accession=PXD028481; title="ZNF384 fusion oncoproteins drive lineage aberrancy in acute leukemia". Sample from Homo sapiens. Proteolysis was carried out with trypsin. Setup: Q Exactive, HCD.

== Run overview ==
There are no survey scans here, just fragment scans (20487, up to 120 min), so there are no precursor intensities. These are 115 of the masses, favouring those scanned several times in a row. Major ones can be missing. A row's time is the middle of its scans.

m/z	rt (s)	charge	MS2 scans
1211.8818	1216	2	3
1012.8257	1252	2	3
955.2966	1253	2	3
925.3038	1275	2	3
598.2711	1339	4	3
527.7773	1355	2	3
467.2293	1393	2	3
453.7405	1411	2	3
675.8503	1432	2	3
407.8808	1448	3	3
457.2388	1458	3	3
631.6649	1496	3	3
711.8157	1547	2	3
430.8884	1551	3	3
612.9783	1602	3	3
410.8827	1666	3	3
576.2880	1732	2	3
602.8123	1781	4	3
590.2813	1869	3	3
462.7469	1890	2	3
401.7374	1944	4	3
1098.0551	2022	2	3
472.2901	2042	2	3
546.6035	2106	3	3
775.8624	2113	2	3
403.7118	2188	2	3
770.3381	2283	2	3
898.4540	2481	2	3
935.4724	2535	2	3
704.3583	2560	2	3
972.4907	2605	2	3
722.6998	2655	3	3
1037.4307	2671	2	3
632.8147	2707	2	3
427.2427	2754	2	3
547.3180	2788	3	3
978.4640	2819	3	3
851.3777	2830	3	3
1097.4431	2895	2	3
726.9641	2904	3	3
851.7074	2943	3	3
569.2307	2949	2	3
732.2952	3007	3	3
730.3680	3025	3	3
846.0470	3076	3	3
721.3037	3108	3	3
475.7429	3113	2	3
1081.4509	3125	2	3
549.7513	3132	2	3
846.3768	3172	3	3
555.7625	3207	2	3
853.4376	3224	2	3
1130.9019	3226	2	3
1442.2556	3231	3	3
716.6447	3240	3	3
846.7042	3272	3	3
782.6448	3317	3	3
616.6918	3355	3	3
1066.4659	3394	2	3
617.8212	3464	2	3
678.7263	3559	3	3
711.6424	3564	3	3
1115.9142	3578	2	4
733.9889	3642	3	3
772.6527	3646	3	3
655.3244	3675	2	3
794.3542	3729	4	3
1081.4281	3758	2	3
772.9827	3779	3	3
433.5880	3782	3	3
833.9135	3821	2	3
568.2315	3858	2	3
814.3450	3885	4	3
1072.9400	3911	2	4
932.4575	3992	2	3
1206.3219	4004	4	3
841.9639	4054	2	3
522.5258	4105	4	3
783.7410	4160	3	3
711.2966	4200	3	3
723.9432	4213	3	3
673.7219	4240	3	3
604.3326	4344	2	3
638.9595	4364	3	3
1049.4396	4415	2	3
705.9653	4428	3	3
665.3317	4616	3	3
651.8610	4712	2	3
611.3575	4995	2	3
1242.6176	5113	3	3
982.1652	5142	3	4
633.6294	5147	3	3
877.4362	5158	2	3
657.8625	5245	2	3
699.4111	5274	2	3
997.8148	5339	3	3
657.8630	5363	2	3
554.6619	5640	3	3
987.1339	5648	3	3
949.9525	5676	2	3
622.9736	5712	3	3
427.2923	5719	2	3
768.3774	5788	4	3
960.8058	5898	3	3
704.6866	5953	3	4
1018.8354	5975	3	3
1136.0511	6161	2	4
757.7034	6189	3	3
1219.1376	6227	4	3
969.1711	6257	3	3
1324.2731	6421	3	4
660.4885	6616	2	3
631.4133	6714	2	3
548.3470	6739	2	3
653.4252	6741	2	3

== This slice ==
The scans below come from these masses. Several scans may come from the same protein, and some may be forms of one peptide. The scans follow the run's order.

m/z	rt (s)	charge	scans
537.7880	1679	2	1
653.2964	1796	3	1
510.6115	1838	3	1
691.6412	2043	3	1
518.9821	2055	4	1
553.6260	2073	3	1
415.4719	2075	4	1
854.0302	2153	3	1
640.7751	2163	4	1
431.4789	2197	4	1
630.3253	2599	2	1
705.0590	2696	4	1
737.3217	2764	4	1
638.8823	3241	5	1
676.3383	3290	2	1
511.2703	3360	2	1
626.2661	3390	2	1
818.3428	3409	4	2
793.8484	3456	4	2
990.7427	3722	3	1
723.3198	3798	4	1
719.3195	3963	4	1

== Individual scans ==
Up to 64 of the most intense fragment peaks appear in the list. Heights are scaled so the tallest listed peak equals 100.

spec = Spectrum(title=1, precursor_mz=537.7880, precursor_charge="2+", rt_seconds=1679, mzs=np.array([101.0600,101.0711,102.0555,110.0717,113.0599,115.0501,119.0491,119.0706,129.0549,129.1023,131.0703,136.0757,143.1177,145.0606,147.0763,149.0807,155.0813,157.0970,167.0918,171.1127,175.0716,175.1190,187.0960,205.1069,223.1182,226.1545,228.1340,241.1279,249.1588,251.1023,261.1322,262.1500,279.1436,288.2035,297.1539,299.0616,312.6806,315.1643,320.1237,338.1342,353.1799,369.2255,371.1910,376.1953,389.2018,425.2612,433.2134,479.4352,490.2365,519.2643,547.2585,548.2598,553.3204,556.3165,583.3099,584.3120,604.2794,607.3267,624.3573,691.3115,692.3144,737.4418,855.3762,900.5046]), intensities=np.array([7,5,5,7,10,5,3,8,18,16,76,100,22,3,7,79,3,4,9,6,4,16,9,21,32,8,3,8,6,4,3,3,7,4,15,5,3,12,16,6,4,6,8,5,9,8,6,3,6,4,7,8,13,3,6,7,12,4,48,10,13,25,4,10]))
Plausible peptides:
#1 SSYLAQHIR [very strong]
From: Zinc finger protein 384 (ZNF384, Q8TF68)
Ion assignments: 101.0711 (Q immonium); 110.0717 (H immonium); 136.0757 (Y immonium); 147.0763 (a2); 175.0716 (b2); 175.1190 (y1); 288.2035 (y2); 312.6806 (y5++); 320.1237 (b3-H2O); 338.1342 (b3); 369.2255 (y6++); 425.2612 (y3); 553.3204 (y4); 607.3267 (y5-NH3); 624.3573 (y5); 737.4418 (y6); 900.5046 (y7)

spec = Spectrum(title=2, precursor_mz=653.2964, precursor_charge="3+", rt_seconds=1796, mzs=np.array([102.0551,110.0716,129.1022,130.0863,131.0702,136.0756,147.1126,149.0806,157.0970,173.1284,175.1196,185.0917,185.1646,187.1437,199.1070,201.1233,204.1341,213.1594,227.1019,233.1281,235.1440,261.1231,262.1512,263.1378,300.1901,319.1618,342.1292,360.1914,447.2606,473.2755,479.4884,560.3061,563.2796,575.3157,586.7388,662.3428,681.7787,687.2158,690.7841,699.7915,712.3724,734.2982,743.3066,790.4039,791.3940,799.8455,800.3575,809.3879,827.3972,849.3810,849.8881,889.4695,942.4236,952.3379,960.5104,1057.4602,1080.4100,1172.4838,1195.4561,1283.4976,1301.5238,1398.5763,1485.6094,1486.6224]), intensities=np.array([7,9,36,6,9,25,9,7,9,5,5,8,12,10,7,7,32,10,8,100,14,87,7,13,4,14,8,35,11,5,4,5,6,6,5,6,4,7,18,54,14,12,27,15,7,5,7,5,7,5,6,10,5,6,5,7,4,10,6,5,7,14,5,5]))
Plausible peptides:
#1 PYVLSPEDDDDHQKDGK [very strong]
From: Zinc finger protein 384 (ZNF384, Q8TF68)
Ion assignments: 102.0551 (E immonium); 110.0716 (H immonium); 129.1022 (y1-H2O); 130.0863 (y1-NH3); 136.0756 (Y immonium); 147.1126 (y1); 157.0970 (internal SP-CO); 173.1284 (internal LS-CO); 185.0917 (internal SP); 185.1646 (internal VL-CO); 199.1070 (internal PE-CO); 201.1233 (internal LS); 204.1341 (y2); 213.1594 (internal VL); 227.1019 (internal PE); 233.1281 (a2); 235.1440 (internal YV-CO); 261.1231 (b2); 263.1378 (internal YV); 300.1901 (internal VLS); 319.1618 (y3); 342.1292 (internal PED); 360.1914 (b3); 447.2606 (y4); 473.2755 (b4); 560.3061 (b5); 575.3157 (y5); 586.7388 (y10++); 690.7841 (y12-H2O++); 699.7915 (y12++); 712.3724 (y6); 734.2982 (y13-H2O++); 743.3066 (y13++); 799.8455 (y14++); 809.3879 (y7-H2O); 827.3972 (y7); 849.3810 (y15++); 849.8881 (y15++ isotope); 942.4236 (y8); 1057.4602 (y9); 1172.4838 (y10); 1283.4976 (y11-H2O); 1301.5238 (y11); 1398.5763 (y12); 1485.6094 (y13); 1486.6224 (y13 isotope)

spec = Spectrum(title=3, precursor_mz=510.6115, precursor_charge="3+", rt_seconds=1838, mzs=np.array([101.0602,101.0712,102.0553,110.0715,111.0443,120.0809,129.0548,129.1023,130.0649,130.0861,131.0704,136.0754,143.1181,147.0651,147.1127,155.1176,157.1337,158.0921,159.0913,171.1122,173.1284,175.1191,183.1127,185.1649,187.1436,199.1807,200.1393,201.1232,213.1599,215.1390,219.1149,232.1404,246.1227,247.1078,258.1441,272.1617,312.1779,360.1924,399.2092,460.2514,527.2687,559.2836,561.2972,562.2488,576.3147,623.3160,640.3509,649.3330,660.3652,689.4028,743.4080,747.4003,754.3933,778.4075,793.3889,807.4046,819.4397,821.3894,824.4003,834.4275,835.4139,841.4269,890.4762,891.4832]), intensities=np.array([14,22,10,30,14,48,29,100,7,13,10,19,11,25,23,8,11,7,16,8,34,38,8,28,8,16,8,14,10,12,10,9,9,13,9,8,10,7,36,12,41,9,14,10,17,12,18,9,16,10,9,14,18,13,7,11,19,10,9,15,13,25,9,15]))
Plausible peptides:
#1 KAFTQLSNLQSHR [very strong]
From: Zinc finger protein 384 (ZNF384, Q8TF68)
Ion assignments: 101.0712 (Q immonium); 110.0715 (H immonium); 120.0809 (F immonium); 158.0921 (y1-NH3); 175.1191 (y1); 183.1127 (b2-NH3); 200.1393 (b2); 312.1779 (y2); 399.2092 (y3); 527.2687 (y4); 559.2836 (b5-NH3); 576.3147 (b5); 640.3509 (y5); 689.4028 (b6); 754.3933 (y6); 824.4003 (y7-NH3); 841.4269 (y7); 890.4762 (b8)

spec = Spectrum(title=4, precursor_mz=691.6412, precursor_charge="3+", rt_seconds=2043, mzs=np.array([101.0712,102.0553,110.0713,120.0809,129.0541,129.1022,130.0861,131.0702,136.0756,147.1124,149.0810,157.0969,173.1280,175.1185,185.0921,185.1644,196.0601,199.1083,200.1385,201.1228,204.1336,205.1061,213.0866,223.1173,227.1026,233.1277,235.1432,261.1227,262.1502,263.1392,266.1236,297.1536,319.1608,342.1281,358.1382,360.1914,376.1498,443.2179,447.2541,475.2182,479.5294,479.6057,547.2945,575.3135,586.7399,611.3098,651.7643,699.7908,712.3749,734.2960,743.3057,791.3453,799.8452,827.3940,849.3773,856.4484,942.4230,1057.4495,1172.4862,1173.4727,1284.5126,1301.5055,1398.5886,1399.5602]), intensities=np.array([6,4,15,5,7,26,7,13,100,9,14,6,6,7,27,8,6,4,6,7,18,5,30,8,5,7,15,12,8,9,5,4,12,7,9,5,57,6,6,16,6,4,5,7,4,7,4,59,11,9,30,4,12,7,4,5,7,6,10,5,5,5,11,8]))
Relative to scan 2, the neutral mass is about 115.03 Da heavier. Recurring here: scan 2's y10, y10++, y11, y12, y12++, y13++, y14++ and y15++. Moved by the same mass: scan 2's b2 to 376.1498 (b3 here), b3 to 475.2182 (b4 here).
Plausible peptides:
#1 DPYVLSPEDDDDHQKDGK [very strong]
From: Zinc finger protein 384 (ZNF384, Q8TF68)
Ion assignments: 101.0712 (Q immonium); 102.0553 (E immonium); 110.0713 (H immonium); 129.1022 (y1-H2O); 130.0861 (y1-NH3); 136.0756 (Y immonium); 147.1124 (y1); 173.1280 (internal LS-CO); 185.0921 (a2); 199.1083 (internal PE-CO); 201.1228 (internal LS); 204.1336 (y2); 213.0866 (b2); 227.1026 (internal PE); 233.1277 (internal PY-CO); 235.1432 (internal YV-CO); 261.1227 (internal PY); 263.1392 (internal YV); 266.1236 (internal HQ); 319.1608 (y3); 342.1281 (internal PED); 358.1382 (b3-H2O); 360.1914 (internal PYV); 376.1498 (b3); 447.2541 (y4); 475.2182 (b4); 575.3135 (y5); 586.7399 (y10++); 699.7908 (y12++); 712.3749 (y6); 734.2960 (y13-H2O++); 743.3057 (y13++); 799.8452 (y14++); 827.3940 (y7); 849.3773 (y15++); 942.4230 (y8); 1057.4495 (y9); 1172.4862 (y10); 1301.5055 (y11); 1398.5886 (y12)

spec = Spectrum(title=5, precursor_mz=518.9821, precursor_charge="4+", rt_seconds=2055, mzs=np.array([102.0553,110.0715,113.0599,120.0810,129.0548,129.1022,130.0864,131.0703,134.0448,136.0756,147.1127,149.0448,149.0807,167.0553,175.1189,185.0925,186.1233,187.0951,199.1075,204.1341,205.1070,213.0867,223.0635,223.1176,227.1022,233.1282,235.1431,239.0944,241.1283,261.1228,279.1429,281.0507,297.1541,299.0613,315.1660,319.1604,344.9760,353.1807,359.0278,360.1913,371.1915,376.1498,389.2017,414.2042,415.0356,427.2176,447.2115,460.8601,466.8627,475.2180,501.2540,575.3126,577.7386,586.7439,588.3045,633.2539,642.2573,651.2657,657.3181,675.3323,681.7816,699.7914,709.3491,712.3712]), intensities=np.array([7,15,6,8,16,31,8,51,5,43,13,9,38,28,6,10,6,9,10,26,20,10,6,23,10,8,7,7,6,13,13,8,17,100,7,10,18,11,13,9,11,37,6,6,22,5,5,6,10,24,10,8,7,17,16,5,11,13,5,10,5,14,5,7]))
Same neutral mass as scan 4, in a different charge state and at about the same time. Recurring here: scan 4's b4, y1, y2, y3, y5, y6, y10++ and y12++.
Plausible peptides:
#1 DPYVLSPEDDDDHQKDGK [very strong]
From: Zinc finger protein 384 (ZNF384, Q8TF68)
Ion assignments: 102.0553 (E immonium); 110.0715 (H immonium); 129.1022 (y1-H2O); 130.0864 (y1-NH3); 136.0756 (Y immonium); 147.1127 (y1); 185.0925 (a2); 186.1233 (y2-H2O); 204.1341 (y2); 213.0867 (b2); 319.1604 (y3); 360.1913 (internal PYV); 376.1498 (b3); 414.2042 (y7++); 427.2176 (internal LSPE); 466.8627 (y12+++); 475.2180 (b4); 575.3126 (y5); 577.7386 (y10-H2O++); 586.7439 (y10++); 588.3045 (b5); 642.2573 (y11-H2O++); 651.2657 (y11++); 657.3181 (b6-H2O); 675.3323 (b6); 699.7914 (y12++); 712.3712 (y6)

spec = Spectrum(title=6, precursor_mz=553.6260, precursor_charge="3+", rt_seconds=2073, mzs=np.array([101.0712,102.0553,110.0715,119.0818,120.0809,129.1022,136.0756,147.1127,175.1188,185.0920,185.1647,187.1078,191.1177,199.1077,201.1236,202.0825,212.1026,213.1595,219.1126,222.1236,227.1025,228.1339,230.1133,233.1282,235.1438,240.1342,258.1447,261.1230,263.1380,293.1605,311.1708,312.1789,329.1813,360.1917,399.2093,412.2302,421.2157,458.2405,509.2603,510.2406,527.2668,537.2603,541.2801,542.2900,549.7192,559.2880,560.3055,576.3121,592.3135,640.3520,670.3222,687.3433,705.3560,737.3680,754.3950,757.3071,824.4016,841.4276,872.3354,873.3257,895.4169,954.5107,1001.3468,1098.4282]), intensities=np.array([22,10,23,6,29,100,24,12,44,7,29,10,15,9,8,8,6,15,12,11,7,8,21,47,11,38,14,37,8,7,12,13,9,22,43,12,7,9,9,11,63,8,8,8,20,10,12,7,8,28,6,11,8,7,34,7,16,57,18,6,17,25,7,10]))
Relative to scan 3, this peptide measures about 129.04 Da heavier. The peaks in common include that scan's y1, y2, y3, y4, y5, y6 and y7. Moved by the same mass: that scan's b2 to 329.1813 (b3 here), b5 to 705.3560 (b6 here).
Plausible peptides:
#1 EKAFTQLSNLQSHR [very strong]
From: Zinc finger protein 384 (ZNF384, Q8TF68)
Ion assignments: 101.0712 (Q immonium); 102.0553 (a1); 110.0715 (H immonium); 120.0809 (F immonium); 175.1188 (y1); 191.1177 (internal AF-CO); 201.1236 (internal LS); 202.0825 (internal SN); 219.1126 (internal AF); 228.1339 (internal NL); 230.1133 (b4-NH3++); 240.1342 (b2-H2O); 258.1447 (b2); 311.1708 (b3-H2O); 312.1789 (y2); 329.1813 (b3); 399.2093 (y3); 421.2157 (y7++); 458.2405 (b4-H2O); 509.2603 (y4-H2O); 510.2406 (y4-NH3); 527.2668 (y4); 559.2880 (b5-H2O); 592.3135 (y10++); 640.3520 (y5); 687.3433 (b6-H2O); 705.3560 (b6); 737.3680 (y6-NH3); 754.3950 (y6); 824.4016 (y7-NH3); 841.4276 (y7); 954.5107 (y8)

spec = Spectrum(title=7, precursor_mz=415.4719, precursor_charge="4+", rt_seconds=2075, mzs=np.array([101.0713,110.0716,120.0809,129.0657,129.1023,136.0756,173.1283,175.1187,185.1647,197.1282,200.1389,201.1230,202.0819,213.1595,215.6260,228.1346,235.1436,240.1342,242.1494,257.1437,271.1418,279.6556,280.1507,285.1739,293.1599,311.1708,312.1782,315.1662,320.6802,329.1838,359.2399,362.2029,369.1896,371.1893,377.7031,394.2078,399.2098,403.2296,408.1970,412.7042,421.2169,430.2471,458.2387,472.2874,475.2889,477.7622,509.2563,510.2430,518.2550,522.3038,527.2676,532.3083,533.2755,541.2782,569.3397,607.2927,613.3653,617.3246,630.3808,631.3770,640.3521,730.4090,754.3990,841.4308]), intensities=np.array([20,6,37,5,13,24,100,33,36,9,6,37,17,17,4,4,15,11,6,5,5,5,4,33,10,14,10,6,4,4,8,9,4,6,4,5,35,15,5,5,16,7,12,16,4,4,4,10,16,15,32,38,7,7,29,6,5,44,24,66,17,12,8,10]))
Same neutral mass as scan 6, in a different charge state and at about the same time. The peaks in common include scan 6's y1, y2, y3, y4, y5, y6, y7 and y7++.
Plausible peptides:
#1 EKAFTQLSNLQSHR [very strong]
From: Zinc finger protein 384 (ZNF384, Q8TF68)
Ion assignments: 101.0713 (Q immonium); 110.0716 (H immonium); 120.0809 (F immonium); 175.1187 (y1); 240.1342 (b2-H2O); 280.1507 (b5-H2O++); 311.1708 (b3-H2O); 312.1782 (y2); 315.1662 (internal LSN); 320.6802 (y5++); 329.1838 (b3); 369.1896 (y6-NH3++); 377.7031 (y6++); 399.2098 (y3); 412.7042 (y7-NH3++); 421.2169 (y7++); 458.2387 (b4-H2O); 477.7622 (y8++); 509.2563 (y4-H2O); 510.2430 (y4-NH3); 527.2676 (y4); 533.2755 (y9-NH3++); 640.3521 (y5); 754.3990 (y6); 841.4308 (y7)

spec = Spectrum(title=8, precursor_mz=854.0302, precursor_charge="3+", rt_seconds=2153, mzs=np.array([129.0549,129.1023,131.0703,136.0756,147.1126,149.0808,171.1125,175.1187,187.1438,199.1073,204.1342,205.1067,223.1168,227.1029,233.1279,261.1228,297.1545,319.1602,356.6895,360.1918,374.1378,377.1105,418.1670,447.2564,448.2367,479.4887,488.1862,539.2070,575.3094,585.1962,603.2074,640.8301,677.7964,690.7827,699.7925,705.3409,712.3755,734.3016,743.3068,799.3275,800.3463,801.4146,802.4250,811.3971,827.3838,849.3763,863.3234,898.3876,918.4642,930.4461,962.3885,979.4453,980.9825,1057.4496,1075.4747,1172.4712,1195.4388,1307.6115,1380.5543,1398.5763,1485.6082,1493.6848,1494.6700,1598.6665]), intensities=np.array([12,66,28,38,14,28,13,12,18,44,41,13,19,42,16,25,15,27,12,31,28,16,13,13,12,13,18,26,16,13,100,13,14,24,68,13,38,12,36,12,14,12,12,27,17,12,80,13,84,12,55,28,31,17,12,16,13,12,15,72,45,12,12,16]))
Against scan 4, this peptide measures about 487.17 Da heavier. The peaks in common include that scan's y5, y6, y9, y10, y12, y12++, y13++ and y15++. Moved by the same mass: that scan's b3 to 863.3234 (b7 here), b4 to 962.3885 (b8 here).
Plausible peptides:
#1 PEM(ox)NDPYVLSPEDDDDHQKDGK [very strong]
From: Zinc finger protein 384 (ZNF384, Q8TF68)
Ion assignments: 129.1023 (y1-H2O); 136.0756 (Y immonium); 147.1126 (y1); 199.1073 (a2); 204.1342 (y2); 227.1029 (b2); 233.1279 (internal PY-CO); 261.1228 (internal PY); 319.1602 (y3); 356.6895 (y6++); 360.1918 (internal PYV); 374.1378 (b3); 377.1105 (internal M(ox)ND); 447.2564 (y4); 488.1862 (b4); 539.2070 (b5-CH4SO); 575.3094 (y5); 585.1962 (b5-H2O); 603.2074 (b5); 690.7827 (y12-H2O++); 699.7925 (y12++); 712.3755 (y6); 734.3016 (y13-H2O++); 743.3068 (y13++); 799.3275 (b7-CH4SO); 849.3763 (y15++); 863.3234 (b7); 898.3876 (b8-CH4SO); 962.3885 (b8); 979.4453 (y17++); 1057.4496 (y9); 1075.4747 (b9); 1172.4712 (y10); 1380.5543 (y12-H2O); 1398.5763 (y12); 1485.6082 (y13)

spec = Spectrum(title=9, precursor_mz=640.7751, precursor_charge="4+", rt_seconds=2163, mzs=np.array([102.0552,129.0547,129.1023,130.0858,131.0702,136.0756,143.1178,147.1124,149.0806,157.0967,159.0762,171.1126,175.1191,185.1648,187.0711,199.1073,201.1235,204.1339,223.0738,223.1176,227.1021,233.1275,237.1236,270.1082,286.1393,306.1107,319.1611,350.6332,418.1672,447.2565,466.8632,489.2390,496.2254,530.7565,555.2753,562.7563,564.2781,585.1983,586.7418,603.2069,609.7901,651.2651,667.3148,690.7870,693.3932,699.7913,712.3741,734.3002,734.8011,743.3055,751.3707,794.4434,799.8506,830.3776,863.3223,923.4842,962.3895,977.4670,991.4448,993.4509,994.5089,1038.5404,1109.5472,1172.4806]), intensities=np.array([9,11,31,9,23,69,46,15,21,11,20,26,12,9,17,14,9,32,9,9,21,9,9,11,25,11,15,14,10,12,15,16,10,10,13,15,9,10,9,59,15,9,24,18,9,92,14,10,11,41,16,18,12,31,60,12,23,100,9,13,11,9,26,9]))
The same neutral mass as scan 8, in a different charge state and at about the same time. Shared peaks include that scan's y1, y2, y3, y4, y6, y10, y12++ and y13++.
Plausible peptides:
#1 PEM(ox)NDPYVLSPEDDDDHQKDGK [very strong]
From: Zinc finger protein 384 (ZNF384, Q8TF68)
Ion assignments: 102.0552 (E immonium); 129.1023 (y1-H2O); 130.0858 (y1-NH3); 136.0756 (Y immonium); 147.1124 (y1); 199.1073 (a2); 201.1235 (internal LS); 204.1339 (y2); 227.1021 (b2); 319.1611 (y3); 447.2565 (y4); 466.8632 (y12+++); 585.1983 (b5-H2O); 586.7418 (y10++); 603.2069 (b5); 651.2651 (y11++); 690.7870 (y12-H2O++); 699.7913 (y12++); 712.3741 (y6); 734.3002 (y13-H2O++); 734.8011 (y13-NH3++); 743.3055 (y13++); 799.8506 (y14++); 863.3223 (b7); 962.3895 (b8); 1172.4806 (y10)

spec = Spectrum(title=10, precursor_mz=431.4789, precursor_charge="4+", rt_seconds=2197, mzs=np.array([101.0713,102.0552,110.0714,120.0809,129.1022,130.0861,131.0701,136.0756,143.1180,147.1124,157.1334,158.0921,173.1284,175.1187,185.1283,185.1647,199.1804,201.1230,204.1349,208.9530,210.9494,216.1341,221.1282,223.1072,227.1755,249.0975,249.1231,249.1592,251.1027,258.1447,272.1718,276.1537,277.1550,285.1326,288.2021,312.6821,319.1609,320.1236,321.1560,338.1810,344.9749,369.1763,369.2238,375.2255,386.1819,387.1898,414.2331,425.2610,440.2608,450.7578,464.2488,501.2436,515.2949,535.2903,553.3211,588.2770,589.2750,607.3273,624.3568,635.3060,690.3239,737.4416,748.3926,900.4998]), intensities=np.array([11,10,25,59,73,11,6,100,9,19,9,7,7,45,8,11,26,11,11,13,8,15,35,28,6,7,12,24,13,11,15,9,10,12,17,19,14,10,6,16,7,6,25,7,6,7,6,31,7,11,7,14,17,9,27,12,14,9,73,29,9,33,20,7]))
Against scan 1, the neutral mass is about 648.33 Da heavier. Shared peaks include that scan's y2, y3, y4, y5, y5++, y6, y6++ and y7.
Plausible peptides:
#1 SKTFANSSYLAQHIR [very strong]
From: Zinc finger protein 384 (ZNF384, Q8TF68)
Ion assignments: 101.0713 (Q immonium); 110.0714 (H immonium); 120.0809 (F immonium); 136.0756 (Y immonium); 157.1334 (internal LA-CO); 158.0921 (y1-NH3); 175.1187 (y1); 185.1283 (internal LA); 216.1341 (b2); 221.1282 (internal TF-CO); 223.1072 (internal SY-CO); 249.1231 (internal TF); 249.1592 (internal YL-CO); 251.1027 (internal SY); 277.1550 (internal YL); 288.2021 (y2); 312.6821 (y5++); 369.2238 (y6++); 425.2610 (y3); 450.7578 (y7++); 464.2488 (b4); 535.2903 (b5); 553.3211 (y4); 607.3273 (y5-NH3); 624.3568 (y5); 737.4416 (y6); 900.4998 (y7)

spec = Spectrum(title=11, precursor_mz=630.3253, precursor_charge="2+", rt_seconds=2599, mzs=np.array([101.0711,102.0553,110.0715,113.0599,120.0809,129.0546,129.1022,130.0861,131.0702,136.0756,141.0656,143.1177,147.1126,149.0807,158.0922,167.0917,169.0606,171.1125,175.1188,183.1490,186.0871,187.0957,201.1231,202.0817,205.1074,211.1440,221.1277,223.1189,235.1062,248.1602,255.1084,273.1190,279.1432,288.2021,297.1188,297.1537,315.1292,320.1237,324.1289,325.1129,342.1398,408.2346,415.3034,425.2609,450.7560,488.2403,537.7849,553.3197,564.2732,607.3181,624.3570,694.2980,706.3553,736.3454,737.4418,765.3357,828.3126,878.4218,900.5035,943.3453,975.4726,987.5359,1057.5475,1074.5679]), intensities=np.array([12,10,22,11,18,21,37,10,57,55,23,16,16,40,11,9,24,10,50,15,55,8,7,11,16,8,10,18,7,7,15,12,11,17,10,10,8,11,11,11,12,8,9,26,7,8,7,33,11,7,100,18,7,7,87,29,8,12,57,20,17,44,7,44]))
Compared with scan 1, the neutral mass is about 185.07 Da heavier. Shared peaks include that scan's y1, y2, y3, y4, y5, y6 and y7.
Plausible peptides:
#1 ANSSYLAQHIR [very strong]
From: Zinc finger protein 384 (ZNF384, Q8TF68)
Ion assignments: 101.0711 (Q immonium); 110.0715 (H immonium); 136.0756 (Y immonium); 158.0922 (a2); 169.0606 (b2-NH3); 175.1188 (y1); 186.0871 (b2); 202.0817 (internal NS); 255.1084 (b3-H2O); 273.1190 (b3); 288.2021 (y2); 342.1398 (b4-H2O); 408.2346 (y3-NH3); 425.2609 (y3); 450.7560 (y7++); 537.7849 (y9++); 553.3197 (y4); 624.3570 (y5); 737.4418 (y6); 900.5035 (y7); 987.5359 (y8); 1057.5475 (y9-NH3); 1074.5679 (y9)

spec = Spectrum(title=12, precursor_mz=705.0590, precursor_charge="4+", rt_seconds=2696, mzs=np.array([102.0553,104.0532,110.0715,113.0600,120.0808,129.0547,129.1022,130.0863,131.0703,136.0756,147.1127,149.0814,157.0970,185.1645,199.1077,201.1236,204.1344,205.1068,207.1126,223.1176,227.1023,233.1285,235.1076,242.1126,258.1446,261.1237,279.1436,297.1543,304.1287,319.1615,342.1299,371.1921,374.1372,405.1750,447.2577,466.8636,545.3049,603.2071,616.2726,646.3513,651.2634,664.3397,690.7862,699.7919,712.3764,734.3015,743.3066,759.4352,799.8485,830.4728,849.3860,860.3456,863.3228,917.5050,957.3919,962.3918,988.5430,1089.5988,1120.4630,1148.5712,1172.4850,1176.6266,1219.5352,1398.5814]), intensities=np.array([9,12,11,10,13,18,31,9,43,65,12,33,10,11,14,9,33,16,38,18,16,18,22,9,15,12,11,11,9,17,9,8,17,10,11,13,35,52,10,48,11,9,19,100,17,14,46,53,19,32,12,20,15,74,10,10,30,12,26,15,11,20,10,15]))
Against scan 9, this peptide measures about 257.14 Da heavier. Recurring here: scan 9's y4, y6, y10, y11++, y12++, y12+++, y13++ and y14++. Moved by the same mass: that scan's b5 to 860.3456 (b8 here), b7 to 1120.4630 (b10 here), b8 to 1219.5352 (b11 here).
Plausible peptides:
#1 SGLPEM(ox)NDPYVLSPEDDDDHQKDGK [strong]
From: Zinc finger protein 384 (ZNF384, Q8TF68)
Ion assignments: 102.0553 (E immonium); 104.0532 (M immonium); 110.0715 (H immonium); 129.1022 (y1-H2O); 130.0863 (y1-NH3); 136.0756 (Y immonium); 147.1127 (y1); 204.1344 (y2); 258.1446 (b3); 319.1615 (y3); 342.1299 (internal PED); 374.1372 (internal PEM(ox)); 447.2577 (y4); 466.8636 (y12+++); 603.2071 (internal PEM(ox)ND); 651.2634 (y11++); 690.7862 (y12-H2O++); 699.7919 (y12++); 712.3764 (y6); 734.3015 (y13-H2O++); 743.3066 (y13++); 799.8485 (y14++); 849.3860 (y15++); 860.3456 (b8); 957.3919 (b9); 1120.4630 (b10); 1172.4850 (y10); 1219.5352 (b11); 1398.5814 (y12)

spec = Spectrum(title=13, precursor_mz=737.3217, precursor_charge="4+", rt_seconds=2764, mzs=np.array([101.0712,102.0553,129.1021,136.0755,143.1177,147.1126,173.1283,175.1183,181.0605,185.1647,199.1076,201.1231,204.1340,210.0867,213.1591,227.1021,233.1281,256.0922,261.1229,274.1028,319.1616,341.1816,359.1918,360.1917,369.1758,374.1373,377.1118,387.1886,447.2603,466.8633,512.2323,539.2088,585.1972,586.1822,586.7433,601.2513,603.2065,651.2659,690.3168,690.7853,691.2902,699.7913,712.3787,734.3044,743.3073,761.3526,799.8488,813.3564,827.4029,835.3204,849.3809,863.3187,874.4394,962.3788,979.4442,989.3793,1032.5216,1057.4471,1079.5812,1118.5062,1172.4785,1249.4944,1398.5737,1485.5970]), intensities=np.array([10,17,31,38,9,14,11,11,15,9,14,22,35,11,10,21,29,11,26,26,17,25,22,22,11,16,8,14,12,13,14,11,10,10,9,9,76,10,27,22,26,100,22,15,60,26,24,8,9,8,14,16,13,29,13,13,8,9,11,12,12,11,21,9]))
Relative to scan 12, this peptide measures about 129.05 Da heavier. The peaks in common include that scan's y10, y11++, y12, y12++, y12+++, y13++, y14++ and y15++. Shifted by that mass: that scan's b3 to 387.1886 (b4 here), b8 to 989.3793 (b9 here), b10 to 1249.4944 (b11 here).
Plausible peptides:
#1 ESGLPEM(ox)NDPYVLSPEDDDDHQKDGK [strong]
From: Zinc finger protein 384 (ZNF384, Q8TF68)
Ion assignments: 101.0712 (Q immonium); 102.0553 (a1); 129.1021 (y1-H2O); 136.0755 (Y immonium); 147.1126 (y1); 173.1283 (internal LS-CO); 185.1647 (internal VL-CO); 199.1076 (internal PE-CO); 201.1231 (internal LS); 204.1340 (y2); 213.1591 (internal VL); 227.1021 (internal PE); 233.1281 (internal PY-CO); 256.0922 (b3-H2O); 261.1229 (internal PY); 274.1028 (b3); 319.1616 (y3); 359.1918 (a4); 360.1917 (internal PYV); 369.1758 (b4-H2O); 374.1373 (internal PEM(ox)); 377.1118 (internal M(ox)ND); 387.1886 (b4); 447.2603 (y4); 466.8633 (y12+++); 586.7433 (y10++); 603.2065 (internal PEM(ox)ND); 651.2659 (y11++); 690.7853 (y12-H2O++); 691.2902 (y12-H2O++ isotope); 699.7913 (y12++); 712.3787 (y6); 734.3044 (y13-H2O++); 743.3073 (y13++); 799.8488 (y14++); 827.4029 (y7); 849.3809 (y15++); 979.4442 (y17++); 989.3793 (b9); 1057.4471 (y9); 1172.4785 (y10); 1249.4944 (b11); 1398.5737 (y12); 1485.5970 (y13)

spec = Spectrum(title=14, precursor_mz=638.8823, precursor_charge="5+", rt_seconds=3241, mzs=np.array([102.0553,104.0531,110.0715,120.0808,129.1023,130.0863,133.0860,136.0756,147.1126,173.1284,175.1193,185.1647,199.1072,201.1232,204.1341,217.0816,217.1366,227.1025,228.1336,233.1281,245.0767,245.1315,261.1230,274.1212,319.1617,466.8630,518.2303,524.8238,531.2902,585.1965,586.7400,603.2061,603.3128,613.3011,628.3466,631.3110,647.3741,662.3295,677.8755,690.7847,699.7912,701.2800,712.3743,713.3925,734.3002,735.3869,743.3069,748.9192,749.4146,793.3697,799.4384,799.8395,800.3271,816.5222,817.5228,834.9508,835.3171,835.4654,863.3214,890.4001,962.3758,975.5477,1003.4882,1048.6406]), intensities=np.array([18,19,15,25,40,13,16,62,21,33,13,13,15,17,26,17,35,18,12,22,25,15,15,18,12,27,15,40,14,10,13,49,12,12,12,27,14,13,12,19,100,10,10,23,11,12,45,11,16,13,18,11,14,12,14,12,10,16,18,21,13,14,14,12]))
Compared with scan 13, the neutral mass is about 244.12 Da heavier. Shared peaks include scan 13's y1, y2, y3, y6, y10++, y12++, y12+++ and y13++. Shifted by that mass: that scan's b3 to 518.2303 (b5 here), b4 to 631.3110 (b6 here).
Plausible peptides:
#1 MLESGLPEM(ox)NDPYVLSPEDDDDHQKDGK [strong]
From: Zinc finger protein 384 (ZNF384, Q8TF68)
Ion assignments: 102.0553 (E immonium); 104.0531 (M immonium); 110.0715 (H immonium); 129.1023 (y1-H2O); 130.0863 (y1-NH3); 136.0756 (Y immonium); 147.1126 (y1); 204.1341 (y2); 217.1366 (a2); 245.1315 (b2); 319.1617 (y3); 466.8630 (y12+++); 518.2303 (b5); 586.7400 (y10++); 603.2061 (internal PEM(ox)ND); 603.3128 (a6); 613.3011 (b6-H2O); 631.3110 (b6); 690.7847 (y12-H2O++); 699.7912 (y12++); 712.3743 (y6); 734.3002 (y13-H2O++); 743.3069 (y13++)

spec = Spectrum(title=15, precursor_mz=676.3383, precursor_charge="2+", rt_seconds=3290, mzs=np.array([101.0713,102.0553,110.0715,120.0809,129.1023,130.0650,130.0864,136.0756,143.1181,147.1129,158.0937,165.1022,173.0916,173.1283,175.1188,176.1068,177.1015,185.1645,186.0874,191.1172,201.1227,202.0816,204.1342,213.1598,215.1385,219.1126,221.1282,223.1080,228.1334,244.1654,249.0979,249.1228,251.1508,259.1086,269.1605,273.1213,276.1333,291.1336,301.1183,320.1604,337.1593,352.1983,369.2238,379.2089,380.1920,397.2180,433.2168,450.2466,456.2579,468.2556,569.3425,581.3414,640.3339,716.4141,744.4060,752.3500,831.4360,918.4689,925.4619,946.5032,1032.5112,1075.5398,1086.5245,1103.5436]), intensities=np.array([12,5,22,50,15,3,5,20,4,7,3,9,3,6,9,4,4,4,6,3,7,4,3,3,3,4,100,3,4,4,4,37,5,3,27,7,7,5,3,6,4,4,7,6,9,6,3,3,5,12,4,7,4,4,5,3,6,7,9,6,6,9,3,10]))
Plausible peptides:
#1 TFANSSYLAQHI [very strong]
From: Zinc finger protein 384 (ZNF384, Q8TF68)
Ion assignments: 101.0713 (Q immonium); 110.0715 (H immonium); 120.0809 (F immonium); 136.0756 (Y immonium); 158.0937 (internal AN-CO); 186.0874 (internal AN); 191.1172 (internal FA-CO); 202.0816 (internal NS); 219.1126 (internal FA); 221.1282 (a2); 249.1228 (b2); 251.1508 (y2-H2O); 269.1605 (y2); 273.1213 (internal ANS); 320.1604 (b3); 337.1593 (internal AQH); 379.2089 (y3-H2O); 380.1920 (y3-NH3); 397.2180 (y3); 450.2466 (y4-H2O); 468.2556 (y4); 581.3414 (y5); 744.4060 (y6); 831.4360 (y7); 918.4689 (y8); 1032.5112 (y9); 1086.5245 (y10-NH3); 1103.5436 (y10)

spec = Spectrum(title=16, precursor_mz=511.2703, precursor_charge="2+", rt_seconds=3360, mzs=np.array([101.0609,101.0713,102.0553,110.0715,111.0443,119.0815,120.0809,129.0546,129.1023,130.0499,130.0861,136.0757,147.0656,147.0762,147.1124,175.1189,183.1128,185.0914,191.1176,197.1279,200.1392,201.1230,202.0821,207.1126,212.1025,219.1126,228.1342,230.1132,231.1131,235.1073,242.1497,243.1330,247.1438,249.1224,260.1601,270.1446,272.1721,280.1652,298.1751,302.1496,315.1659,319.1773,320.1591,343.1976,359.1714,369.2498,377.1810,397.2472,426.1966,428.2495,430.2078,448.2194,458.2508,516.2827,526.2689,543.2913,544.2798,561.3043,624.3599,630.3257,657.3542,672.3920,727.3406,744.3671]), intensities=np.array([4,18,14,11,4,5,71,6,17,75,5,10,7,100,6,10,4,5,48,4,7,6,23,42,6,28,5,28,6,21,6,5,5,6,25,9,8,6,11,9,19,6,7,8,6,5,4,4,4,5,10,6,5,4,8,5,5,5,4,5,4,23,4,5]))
Plausible peptides:
#1 AFTQLSNLQ [very strong]
From: Zinc finger protein 384 (ZNF384, Q8TF68) (or a close relative)
Ion assignments: 101.0713 (Q immonium); 120.0809 (F immonium); 130.0499 (y1-NH3); 147.0762 (y1); 183.1128 (internal LS-H2O); 191.1176 (a2); 200.1392 (internal NL-CO); 201.1230 (internal LS); 202.0821 (internal SN); 212.1025 (internal TQ-H2O); 219.1126 (b2); 228.1342 (internal NL); 230.1132 (internal TQ); 231.1131 (internal FT-H2O); 242.1497 (y2-H2O); 243.1330 (y2-NH3); 249.1224 (internal FT); 260.1601 (y2); 302.1496 (b3-H2O); 315.1659 (internal LSN); 320.1591 (b3); 343.1976 (internal TQL); 359.1714 (internal FTQ-H2O); 377.1810 (internal FTQ); 428.2495 (internal LSNL); 430.2078 (b4-H2O); 448.2194 (b4); 543.2913 (b5-H2O); 544.2798 (b5-NH3); 561.3043 (b5); 630.3257 (b6-H2O); 744.3671 (b7-H2O)

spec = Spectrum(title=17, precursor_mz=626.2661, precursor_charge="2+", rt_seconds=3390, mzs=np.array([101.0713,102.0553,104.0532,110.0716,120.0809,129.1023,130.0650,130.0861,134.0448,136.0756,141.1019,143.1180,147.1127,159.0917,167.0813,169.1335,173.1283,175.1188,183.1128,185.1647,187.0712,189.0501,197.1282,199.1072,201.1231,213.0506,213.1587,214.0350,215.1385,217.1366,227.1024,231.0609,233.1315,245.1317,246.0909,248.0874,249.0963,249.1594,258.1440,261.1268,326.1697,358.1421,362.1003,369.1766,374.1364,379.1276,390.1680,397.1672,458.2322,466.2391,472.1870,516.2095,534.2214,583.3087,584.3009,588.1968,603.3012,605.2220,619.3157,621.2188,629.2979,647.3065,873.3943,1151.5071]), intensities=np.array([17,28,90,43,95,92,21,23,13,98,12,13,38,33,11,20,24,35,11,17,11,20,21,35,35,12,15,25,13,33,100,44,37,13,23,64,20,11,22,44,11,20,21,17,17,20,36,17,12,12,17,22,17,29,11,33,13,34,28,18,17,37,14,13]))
Plausible peptides:
#1 M(ox)LESGLPEMND [very strong]
From: Zinc finger protein 384 (ZNF384, Q8TF68)
Ion assignments: 102.0553 (E immonium); 104.0532 (M immonium); 134.0448 (y1); 197.1282 (b2-CH4SO); 231.0609 (y2-NH3); 233.1315 (a2); 248.0874 (y2); 258.1440 (internal SGL); 261.1268 (b2); 326.1697 (b3-CH4SO); 358.1421 (internal PEM); 362.1003 (y3-NH3); 379.1276 (y3); 390.1680 (b3); 472.1870 (internal PEMN); 516.2095 (b5-H2O); 534.2214 (b5); 583.3087 (b6-CH4SO); 588.1968 (y5-NH3); 605.2220 (y5); 619.3157 (a6); 629.2979 (b6-H2O); 647.3065 (b6); 873.3943 (b8)

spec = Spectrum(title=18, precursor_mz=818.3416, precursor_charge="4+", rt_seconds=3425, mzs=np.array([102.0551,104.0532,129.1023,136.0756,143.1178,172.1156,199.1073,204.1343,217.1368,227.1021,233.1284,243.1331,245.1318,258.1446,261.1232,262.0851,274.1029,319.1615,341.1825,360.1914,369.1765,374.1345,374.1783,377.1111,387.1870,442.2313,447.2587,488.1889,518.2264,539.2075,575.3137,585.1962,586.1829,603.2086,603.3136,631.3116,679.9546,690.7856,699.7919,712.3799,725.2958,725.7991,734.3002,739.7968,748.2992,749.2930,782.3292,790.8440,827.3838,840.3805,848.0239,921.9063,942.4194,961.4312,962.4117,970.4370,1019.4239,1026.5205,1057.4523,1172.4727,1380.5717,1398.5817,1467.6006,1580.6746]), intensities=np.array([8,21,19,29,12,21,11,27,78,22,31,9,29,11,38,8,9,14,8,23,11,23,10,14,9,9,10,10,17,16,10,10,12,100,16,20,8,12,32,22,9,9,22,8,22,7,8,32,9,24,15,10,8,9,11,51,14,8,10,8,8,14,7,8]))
Against scan 14, this peptide measures about 79.96 Da heavier. Recurring here: scan 14's b2, b5, b6, y2, y3, y6 and y12++.
Plausible peptides:
#1 MLESGLPEM(ox)NDPYVLS(ph)PEDDDDHQKDGK [strong]
From: Zinc finger protein 384 (ZNF384, Q8TF68)
Ion assignments: 102.0551 (E immonium); 104.0532 (M immonium); 129.1023 (y1-H2O); 136.0756 (Y immonium); 199.1073 (internal PE-CO); 204.1343 (y2); 217.1368 (a2); 227.1021 (internal PE); 233.1284 (internal PY-CO); 243.1331 (internal LE); 245.1318 (b2); 258.1446 (internal SGL); 261.1232 (internal PY); 262.0851 (internal M(ox)N); 274.1029 (internal ESG); 319.1615 (y3); 360.1914 (internal PYV); 374.1783 (b3); 377.1111 (internal M(ox)ND); 387.1870 (internal LESG); 447.2587 (y4); 518.2264 (b5); 575.3137 (y5); 603.2086 (internal PEM(ox)ND); 603.3136 (a6); 631.3116 (b6); 679.9546 (y17+++); 690.7856 (y12-H2O++); 699.7919 (y12++); 712.3799 (y6); 734.3002 (y13-H3PO4++); 790.8440 (y14-H3PO4++); 840.3805 (y15-H3PO4++); 921.9063 (y16-H3PO4++); 942.4194 (y8); 970.4370 (y17-H3PO4++); 1019.4239 (y17++); 1057.4523 (y9); 1172.4727 (y10); 1380.5717 (y12-H2O); 1398.5817 (y12); 1467.6006 (y13-H3PO4); 1580.6746 (y14-H3PO4)

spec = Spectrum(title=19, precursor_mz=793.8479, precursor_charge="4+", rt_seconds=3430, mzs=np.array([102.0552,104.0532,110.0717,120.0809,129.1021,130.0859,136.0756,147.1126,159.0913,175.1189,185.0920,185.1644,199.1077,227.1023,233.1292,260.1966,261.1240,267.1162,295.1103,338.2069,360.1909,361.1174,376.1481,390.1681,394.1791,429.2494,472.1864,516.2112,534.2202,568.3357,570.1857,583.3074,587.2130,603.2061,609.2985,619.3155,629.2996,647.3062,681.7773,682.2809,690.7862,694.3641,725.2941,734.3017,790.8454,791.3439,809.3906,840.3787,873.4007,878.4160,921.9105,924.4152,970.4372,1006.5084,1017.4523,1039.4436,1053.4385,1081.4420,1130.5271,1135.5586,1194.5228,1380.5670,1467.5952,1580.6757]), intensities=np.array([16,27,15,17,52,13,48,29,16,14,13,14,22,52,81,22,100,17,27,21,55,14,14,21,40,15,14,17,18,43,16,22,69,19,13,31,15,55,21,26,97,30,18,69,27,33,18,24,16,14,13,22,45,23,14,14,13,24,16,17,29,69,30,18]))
Relative to scan 14, the neutral mass is about 18.01 Da lighter. The peaks in common include scan 14's y1. Moved by the same mass, divided by the ion's charge: that scan's y6 to 694.3641, y12++ to 690.7862, y13++ to 734.3017.
Plausible peptides:
#1 M(ox)LESGLPEMNDPYVLSPEDDDDHQKD(-h2o)GK [moderate]
From: Zinc finger protein 384 (ZNF384, Q8TF68), if the peptide is right
Ion assignments: 102.0552 (E immonium); 104.0532 (M immonium); 110.0717 (H immonium); 129.1021 (y1-H2O); 130.0859 (y1-NH3); 136.0756 (Y immonium); 147.1126 (y1); 185.0920 (internal SP); 199.1077 (internal PE-CO); 227.1023 (internal PE); 233.1292 (a2); 261.1240 (b2); 360.1909 (internal PYV); 361.1174 (internal MND); 376.1481 (internal DPY); 390.1681 (b3); 429.2494 (y4); 472.1864 (internal PEMN); 516.2112 (b5-H2O); 534.2202 (b5); 583.3074 (b6-CH4SO); 587.2130 (internal PEMND); 619.3155 (a6); 629.2996 (b6-H2O); 647.3062 (b6); 681.7773 (y12-H2O++); 682.2809 (y12-H2O++ isotope); 690.7862 (y12++); 694.3641 (y6); 725.2941 (y13-H2O++); 734.3017 (y13++); 790.8454 (y14++); 791.3439 (y14++ isotope); 809.3906 (y7); 840.3787 (y15++); 873.4007 (b8); 921.9105 (y16++); 924.4152 (y8); 970.4372 (y17++); 1039.4436 (y9); 1380.5670 (y12); 1467.5952 (y13); 1580.6757 (y14)

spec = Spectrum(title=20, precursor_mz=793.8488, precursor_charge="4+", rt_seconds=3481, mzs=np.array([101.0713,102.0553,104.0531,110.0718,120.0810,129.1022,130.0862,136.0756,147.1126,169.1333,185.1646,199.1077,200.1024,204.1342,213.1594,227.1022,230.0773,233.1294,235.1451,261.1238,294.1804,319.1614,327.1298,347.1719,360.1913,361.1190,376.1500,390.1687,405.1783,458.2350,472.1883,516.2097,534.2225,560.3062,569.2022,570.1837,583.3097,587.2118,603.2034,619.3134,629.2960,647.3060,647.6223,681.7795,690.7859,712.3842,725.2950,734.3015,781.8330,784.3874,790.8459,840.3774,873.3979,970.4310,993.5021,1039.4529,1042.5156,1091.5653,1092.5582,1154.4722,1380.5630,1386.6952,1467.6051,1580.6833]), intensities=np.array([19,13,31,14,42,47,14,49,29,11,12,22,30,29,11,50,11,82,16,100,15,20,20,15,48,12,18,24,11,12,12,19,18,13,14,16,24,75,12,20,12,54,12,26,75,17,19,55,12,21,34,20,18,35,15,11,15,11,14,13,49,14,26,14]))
Plausible peptides:
#1 M(ox)LESGLPEMNDPYVLSPEDDDD(-h2o)HQKDGK [very weak]
#2 M(ox)LESGLPEMNDPYVLSPEDDD(-h2o)DHQKDGK [very weak]
#3 M(ox)LESGLPEMNDPYVLSPEDD(-h2o)DDHQKDGK [very weak]
#4 M(ox)LESGLPEMNDPYVLSPED(-h2o)DDDHQKDGK [very weak]
From: Zinc finger protein 384 (ZNF384, Q8TF68)
Ion assignments (first sequence): 101.0713 (Q immonium); 102.0553 (E immonium); 104.0531 (M immonium); 110.0718 (H immonium); 129.1022 (y1-H2O); 130.0862 (y1-NH3); 136.0756 (Y immonium); 147.1126 (y1); 185.1646 (internal VL-CO); 199.1077 (internal PE-CO); 204.1342 (y2); 213.1594 (internal VL); 227.1022 (internal PE); 230.0773 (internal ND); 233.1294 (a2); 261.1238 (b2); 319.1614 (y3); 327.1298 (internal NDP); 360.1913 (internal PYV); 361.1190 (internal MND); 376.1500 (internal DPY); 390.1687 (b3); 472.1883 (internal PEMN); 516.2097 (b5-H2O); 534.2225 (b5); 560.3062 (internal PYVLS); 583.3097 (b6-CH4SO); 587.2118 (internal PEMND); 619.3134 (a6); 629.2960 (b6-H2O); 647.3060 (b6); 681.7795 (y12-H2O++); 690.7859 (y12++); 725.2950 (y13-H2O++); 734.3015 (y13++); 781.8330 (y14-H2O++); 790.8459 (y14++); 840.3774 (y15++); 873.3979 (b8); 970.4310 (y17++); 1039.4529 (y9); 1154.4722 (y10); 1380.5630 (y12); 1467.6051 (y13); 1580.6833 (y14)

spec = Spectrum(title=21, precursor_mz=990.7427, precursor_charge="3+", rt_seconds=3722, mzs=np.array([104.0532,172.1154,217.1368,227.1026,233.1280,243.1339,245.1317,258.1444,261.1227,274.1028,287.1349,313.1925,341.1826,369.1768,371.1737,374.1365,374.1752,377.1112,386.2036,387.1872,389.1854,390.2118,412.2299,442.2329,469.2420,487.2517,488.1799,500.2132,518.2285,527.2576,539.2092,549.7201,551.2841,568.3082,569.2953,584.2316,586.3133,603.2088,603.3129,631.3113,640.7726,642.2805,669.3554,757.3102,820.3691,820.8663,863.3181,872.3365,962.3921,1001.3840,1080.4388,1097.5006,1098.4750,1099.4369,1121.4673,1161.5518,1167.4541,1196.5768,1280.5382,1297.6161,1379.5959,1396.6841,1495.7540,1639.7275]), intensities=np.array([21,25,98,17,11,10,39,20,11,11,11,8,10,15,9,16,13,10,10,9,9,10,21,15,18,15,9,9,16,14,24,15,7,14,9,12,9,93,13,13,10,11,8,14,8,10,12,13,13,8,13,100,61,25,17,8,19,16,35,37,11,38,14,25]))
Compared with scan 18, this peptide measures about 300.13 Da lighter. The peaks in common include that scan's b2, b3, b5 and b6. Shifted by that mass, divided by the ion's charge: that scan's y8 to 642.2805 (y5 here), y9 to 757.3102 (y6 here), y10 to 872.3365 (y7 here), y12++ to 549.7201 (y9++ here).
Plausible peptides:
#1 MLESGLPEM(ox)NDPYVLS(ph)PEDDDDHQK [strong]
From: Zinc finger protein 384 (ZNF384, Q8TF68)
Ion assignments: 104.0532 (M immonium); 217.1368 (a2); 245.1317 (b2); 258.1444 (y2-NH3); 274.1028 (internal ESG); 374.1365 (internal PEM(ox)); 374.1752 (b3); 377.1112 (internal M(ox)ND); 387.1872 (internal LESG); 412.2299 (y3); 488.1799 (internal PEM(ox)N); 500.2132 (b5-H2O); 518.2285 (b5); 527.2576 (y4); 549.7201 (y9++); 584.2316 (y10-H3PO4++); 603.2088 (internal PEM(ox)ND); 603.3129 (a6); 631.3113 (b6); 640.7726 (y11-H3PO4++); 642.2805 (y5); 757.3102 (y6); 820.3691 (y14-H3PO4++); 820.8663 (y14-H3PO4++ isotope); 872.3365 (y7); 1001.3840 (y8); 1121.4673 (y19-H3PO4++); 1167.4541 (y10-H3PO4); 1280.5382 (y11-H3PO4); 1379.5959 (y12-H3PO4); 1639.7275 (y14-H3PO4)

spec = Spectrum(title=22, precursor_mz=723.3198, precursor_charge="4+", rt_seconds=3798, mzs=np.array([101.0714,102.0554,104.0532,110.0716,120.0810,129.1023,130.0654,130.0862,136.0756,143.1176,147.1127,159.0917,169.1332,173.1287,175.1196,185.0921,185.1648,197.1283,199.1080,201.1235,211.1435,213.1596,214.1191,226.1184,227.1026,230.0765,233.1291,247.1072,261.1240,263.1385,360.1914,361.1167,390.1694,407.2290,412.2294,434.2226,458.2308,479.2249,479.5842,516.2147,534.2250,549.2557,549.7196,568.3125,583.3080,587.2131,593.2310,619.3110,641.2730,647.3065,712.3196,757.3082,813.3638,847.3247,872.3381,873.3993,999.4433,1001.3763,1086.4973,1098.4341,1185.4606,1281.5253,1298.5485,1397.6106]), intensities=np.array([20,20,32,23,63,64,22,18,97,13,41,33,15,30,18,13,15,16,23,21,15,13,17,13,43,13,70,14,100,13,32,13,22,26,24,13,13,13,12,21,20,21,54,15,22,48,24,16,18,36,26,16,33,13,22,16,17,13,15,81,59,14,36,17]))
Relative to scan 21, this peptide measures about 79.96 Da lighter. Recurring here: scan 21's y3, y6, y7, y8 and y9++.
Plausible peptides:
#1 M(ox)LESGLPEMNDPYVLSPEDDDDHQK [very strong]
From: Zinc finger protein 384 (ZNF384, Q8TF68)
Ion assignments: 101.0714 (Q immonium); 102.0554 (E immonium); 104.0532 (M immonium); 110.0716 (H immonium); 129.1023 (y1-H2O); 130.0862 (y1-NH3); 136.0756 (Y immonium); 147.1127 (y1); 173.1287 (internal LS-CO); 185.0921 (internal SP); 185.1648 (internal VL-CO); 197.1283 (b2-CH4SO); 199.1080 (internal PE-CO); 201.1235 (internal LS); 211.1435 (internal LP); 213.1596 (internal VL); 227.1026 (internal PE); 230.0765 (internal ND); 233.1291 (a2); 261.1240 (b2); 263.1385 (internal YV); 360.1914 (internal PYV); 361.1167 (internal MND); 390.1694 (b3); 412.2294 (y3); 516.2147 (b5-H2O); 534.2250 (b5); 549.7196 (y9++); 583.3080 (b6-CH4SO); 587.2131 (internal PEMND); 593.2310 (y10++); 619.3110 (a6); 641.2730 (y11-NH3++); 647.3065 (b6); 757.3082 (y6); 872.3381 (y7); 873.3993 (b8); 1001.3763 (y8); 1098.4341 (y9); 1185.4606 (y10); 1281.5253 (y11-NH3); 1298.5485 (y11); 1397.6106 (y12)

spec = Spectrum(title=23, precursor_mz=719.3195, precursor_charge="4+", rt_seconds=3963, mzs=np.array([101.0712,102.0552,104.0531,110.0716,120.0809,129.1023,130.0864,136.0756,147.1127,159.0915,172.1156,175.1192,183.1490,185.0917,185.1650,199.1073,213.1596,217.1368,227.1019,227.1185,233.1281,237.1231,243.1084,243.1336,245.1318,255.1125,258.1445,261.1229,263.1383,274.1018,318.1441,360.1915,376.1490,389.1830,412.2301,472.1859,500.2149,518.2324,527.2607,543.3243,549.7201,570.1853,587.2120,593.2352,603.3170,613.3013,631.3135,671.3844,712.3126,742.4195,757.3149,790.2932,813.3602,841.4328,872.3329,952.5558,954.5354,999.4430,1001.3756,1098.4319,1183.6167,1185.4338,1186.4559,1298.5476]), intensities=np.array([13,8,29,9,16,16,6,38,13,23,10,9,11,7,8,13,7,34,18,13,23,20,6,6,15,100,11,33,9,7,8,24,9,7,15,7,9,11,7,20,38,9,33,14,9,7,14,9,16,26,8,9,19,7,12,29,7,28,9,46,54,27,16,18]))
Compared with scan 22, the neutral mass is about 16.00 Da lighter. Recurring here: scan 22's y3, y6, y7, y8, y9, y9++, y10++ and y11. Moved by the same mass: that scan's b5 to 518.2324, b6 to 631.3135.
Plausible peptides:
#1 MLESGLPEMNDPYVLSPEDDDDHQK [very strong]
From: Zinc finger protein 384 (ZNF384, Q8TF68)
Ion assignments: 101.0712 (Q immonium); 102.0552 (E immonium); 104.0531 (M immonium); 110.0716 (H immonium); 129.1023 (y1-H2O); 130.0864 (y1-NH3); 136.0756 (Y immonium); 147.1127 (y1); 217.1368 (a2); 227.1185 (b2-H2O); 245.1318 (b2); 258.1445 (y2-NH3); 274.1018 (internal ESG); 360.1915 (internal PYV); 376.1490 (internal DPY); 412.2301 (y3); 472.1859 (internal PEMN); 500.2149 (b5-H2O); 518.2324 (b5); 527.2607 (y4); 549.7201 (y9++); 587.2120 (internal PEMND); 593.2352 (y10++); 603.3170 (a6); 613.3013 (b6-H2O); 631.3135 (b6); 757.3149 (y6); 872.3329 (y7); 1001.3756 (y8); 1098.4319 (y9); 1298.5476 (y11)

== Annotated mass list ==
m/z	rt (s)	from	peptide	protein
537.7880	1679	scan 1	SSYLAQHIR	ZNF384
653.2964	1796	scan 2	PYVLSPEDDDDHQKDGK	ZNF384
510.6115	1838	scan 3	KAFTQLSNLQSHR	ZNF384
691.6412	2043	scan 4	DPYVLSPEDDDDHQKDGK	ZNF384
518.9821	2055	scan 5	DPYVLSPEDDDDHQKDGK	ZNF384
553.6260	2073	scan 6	EKAFTQLSNLQSHR	ZNF384
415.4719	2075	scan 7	EKAFTQLSNLQSHR	ZNF384
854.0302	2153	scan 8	PEM(ox)NDPYVLSPEDDDDHQKDGK	ZNF384
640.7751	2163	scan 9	PEM(ox)NDPYVLSPEDDDDHQKDGK	ZNF384
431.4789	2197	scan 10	SKTFANSSYLAQHIR	ZNF384
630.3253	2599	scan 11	ANSSYLAQHIR	ZNF384
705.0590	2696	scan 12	SGLPEM(ox)NDPYVLSPEDDDDHQKDGK	ZNF384
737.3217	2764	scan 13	ESGLPEM(ox)NDPYVLSPEDDDDHQKDGK	ZNF384
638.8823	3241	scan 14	MLESGLPEM(ox)NDPYVLSPEDDDDHQKDGK	ZNF384
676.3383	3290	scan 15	TFANSSYLAQHI	ZNF384
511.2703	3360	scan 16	AFTQLSNLQ	ZNF384 (or a close relative)
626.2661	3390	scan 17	M(ox)LESGLPEMND	ZNF384
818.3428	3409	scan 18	MLESGLPEM(ox)NDPYVLS(ph)PEDDDDHQKDGK	ZNF384
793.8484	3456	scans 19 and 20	M(ox)LESGLPEMNDPYVLSPEDDDDHQKD(-h2o)GK (uncertain)	ZNF384, if the peptide is right
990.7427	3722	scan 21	MLESGLPEM(ox)NDPYVLS(ph)PEDDDDHQK	ZNF384
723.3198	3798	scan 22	M(ox)LESGLPEMNDPYVLSPEDDDDHQK	ZNF384
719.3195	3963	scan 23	MLESGLPEMNDPYVLSPEDDDDHQK	ZNF384

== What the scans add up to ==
- Scans 1, 2, 3, 4, 5, 6, 7, 8, 9, 10, 11, 12, 13, 14, 15, 16, 17, 18, 20, 21, 22 and 23: 15 peptides of Zinc finger protein 384 (ZNF384, Q8TF68). These scans cover residues 199-226, 262-276 and 381-394 of its 577 residues. 1 of the peptides could also come from a close relative. Scan 19 may belong here too.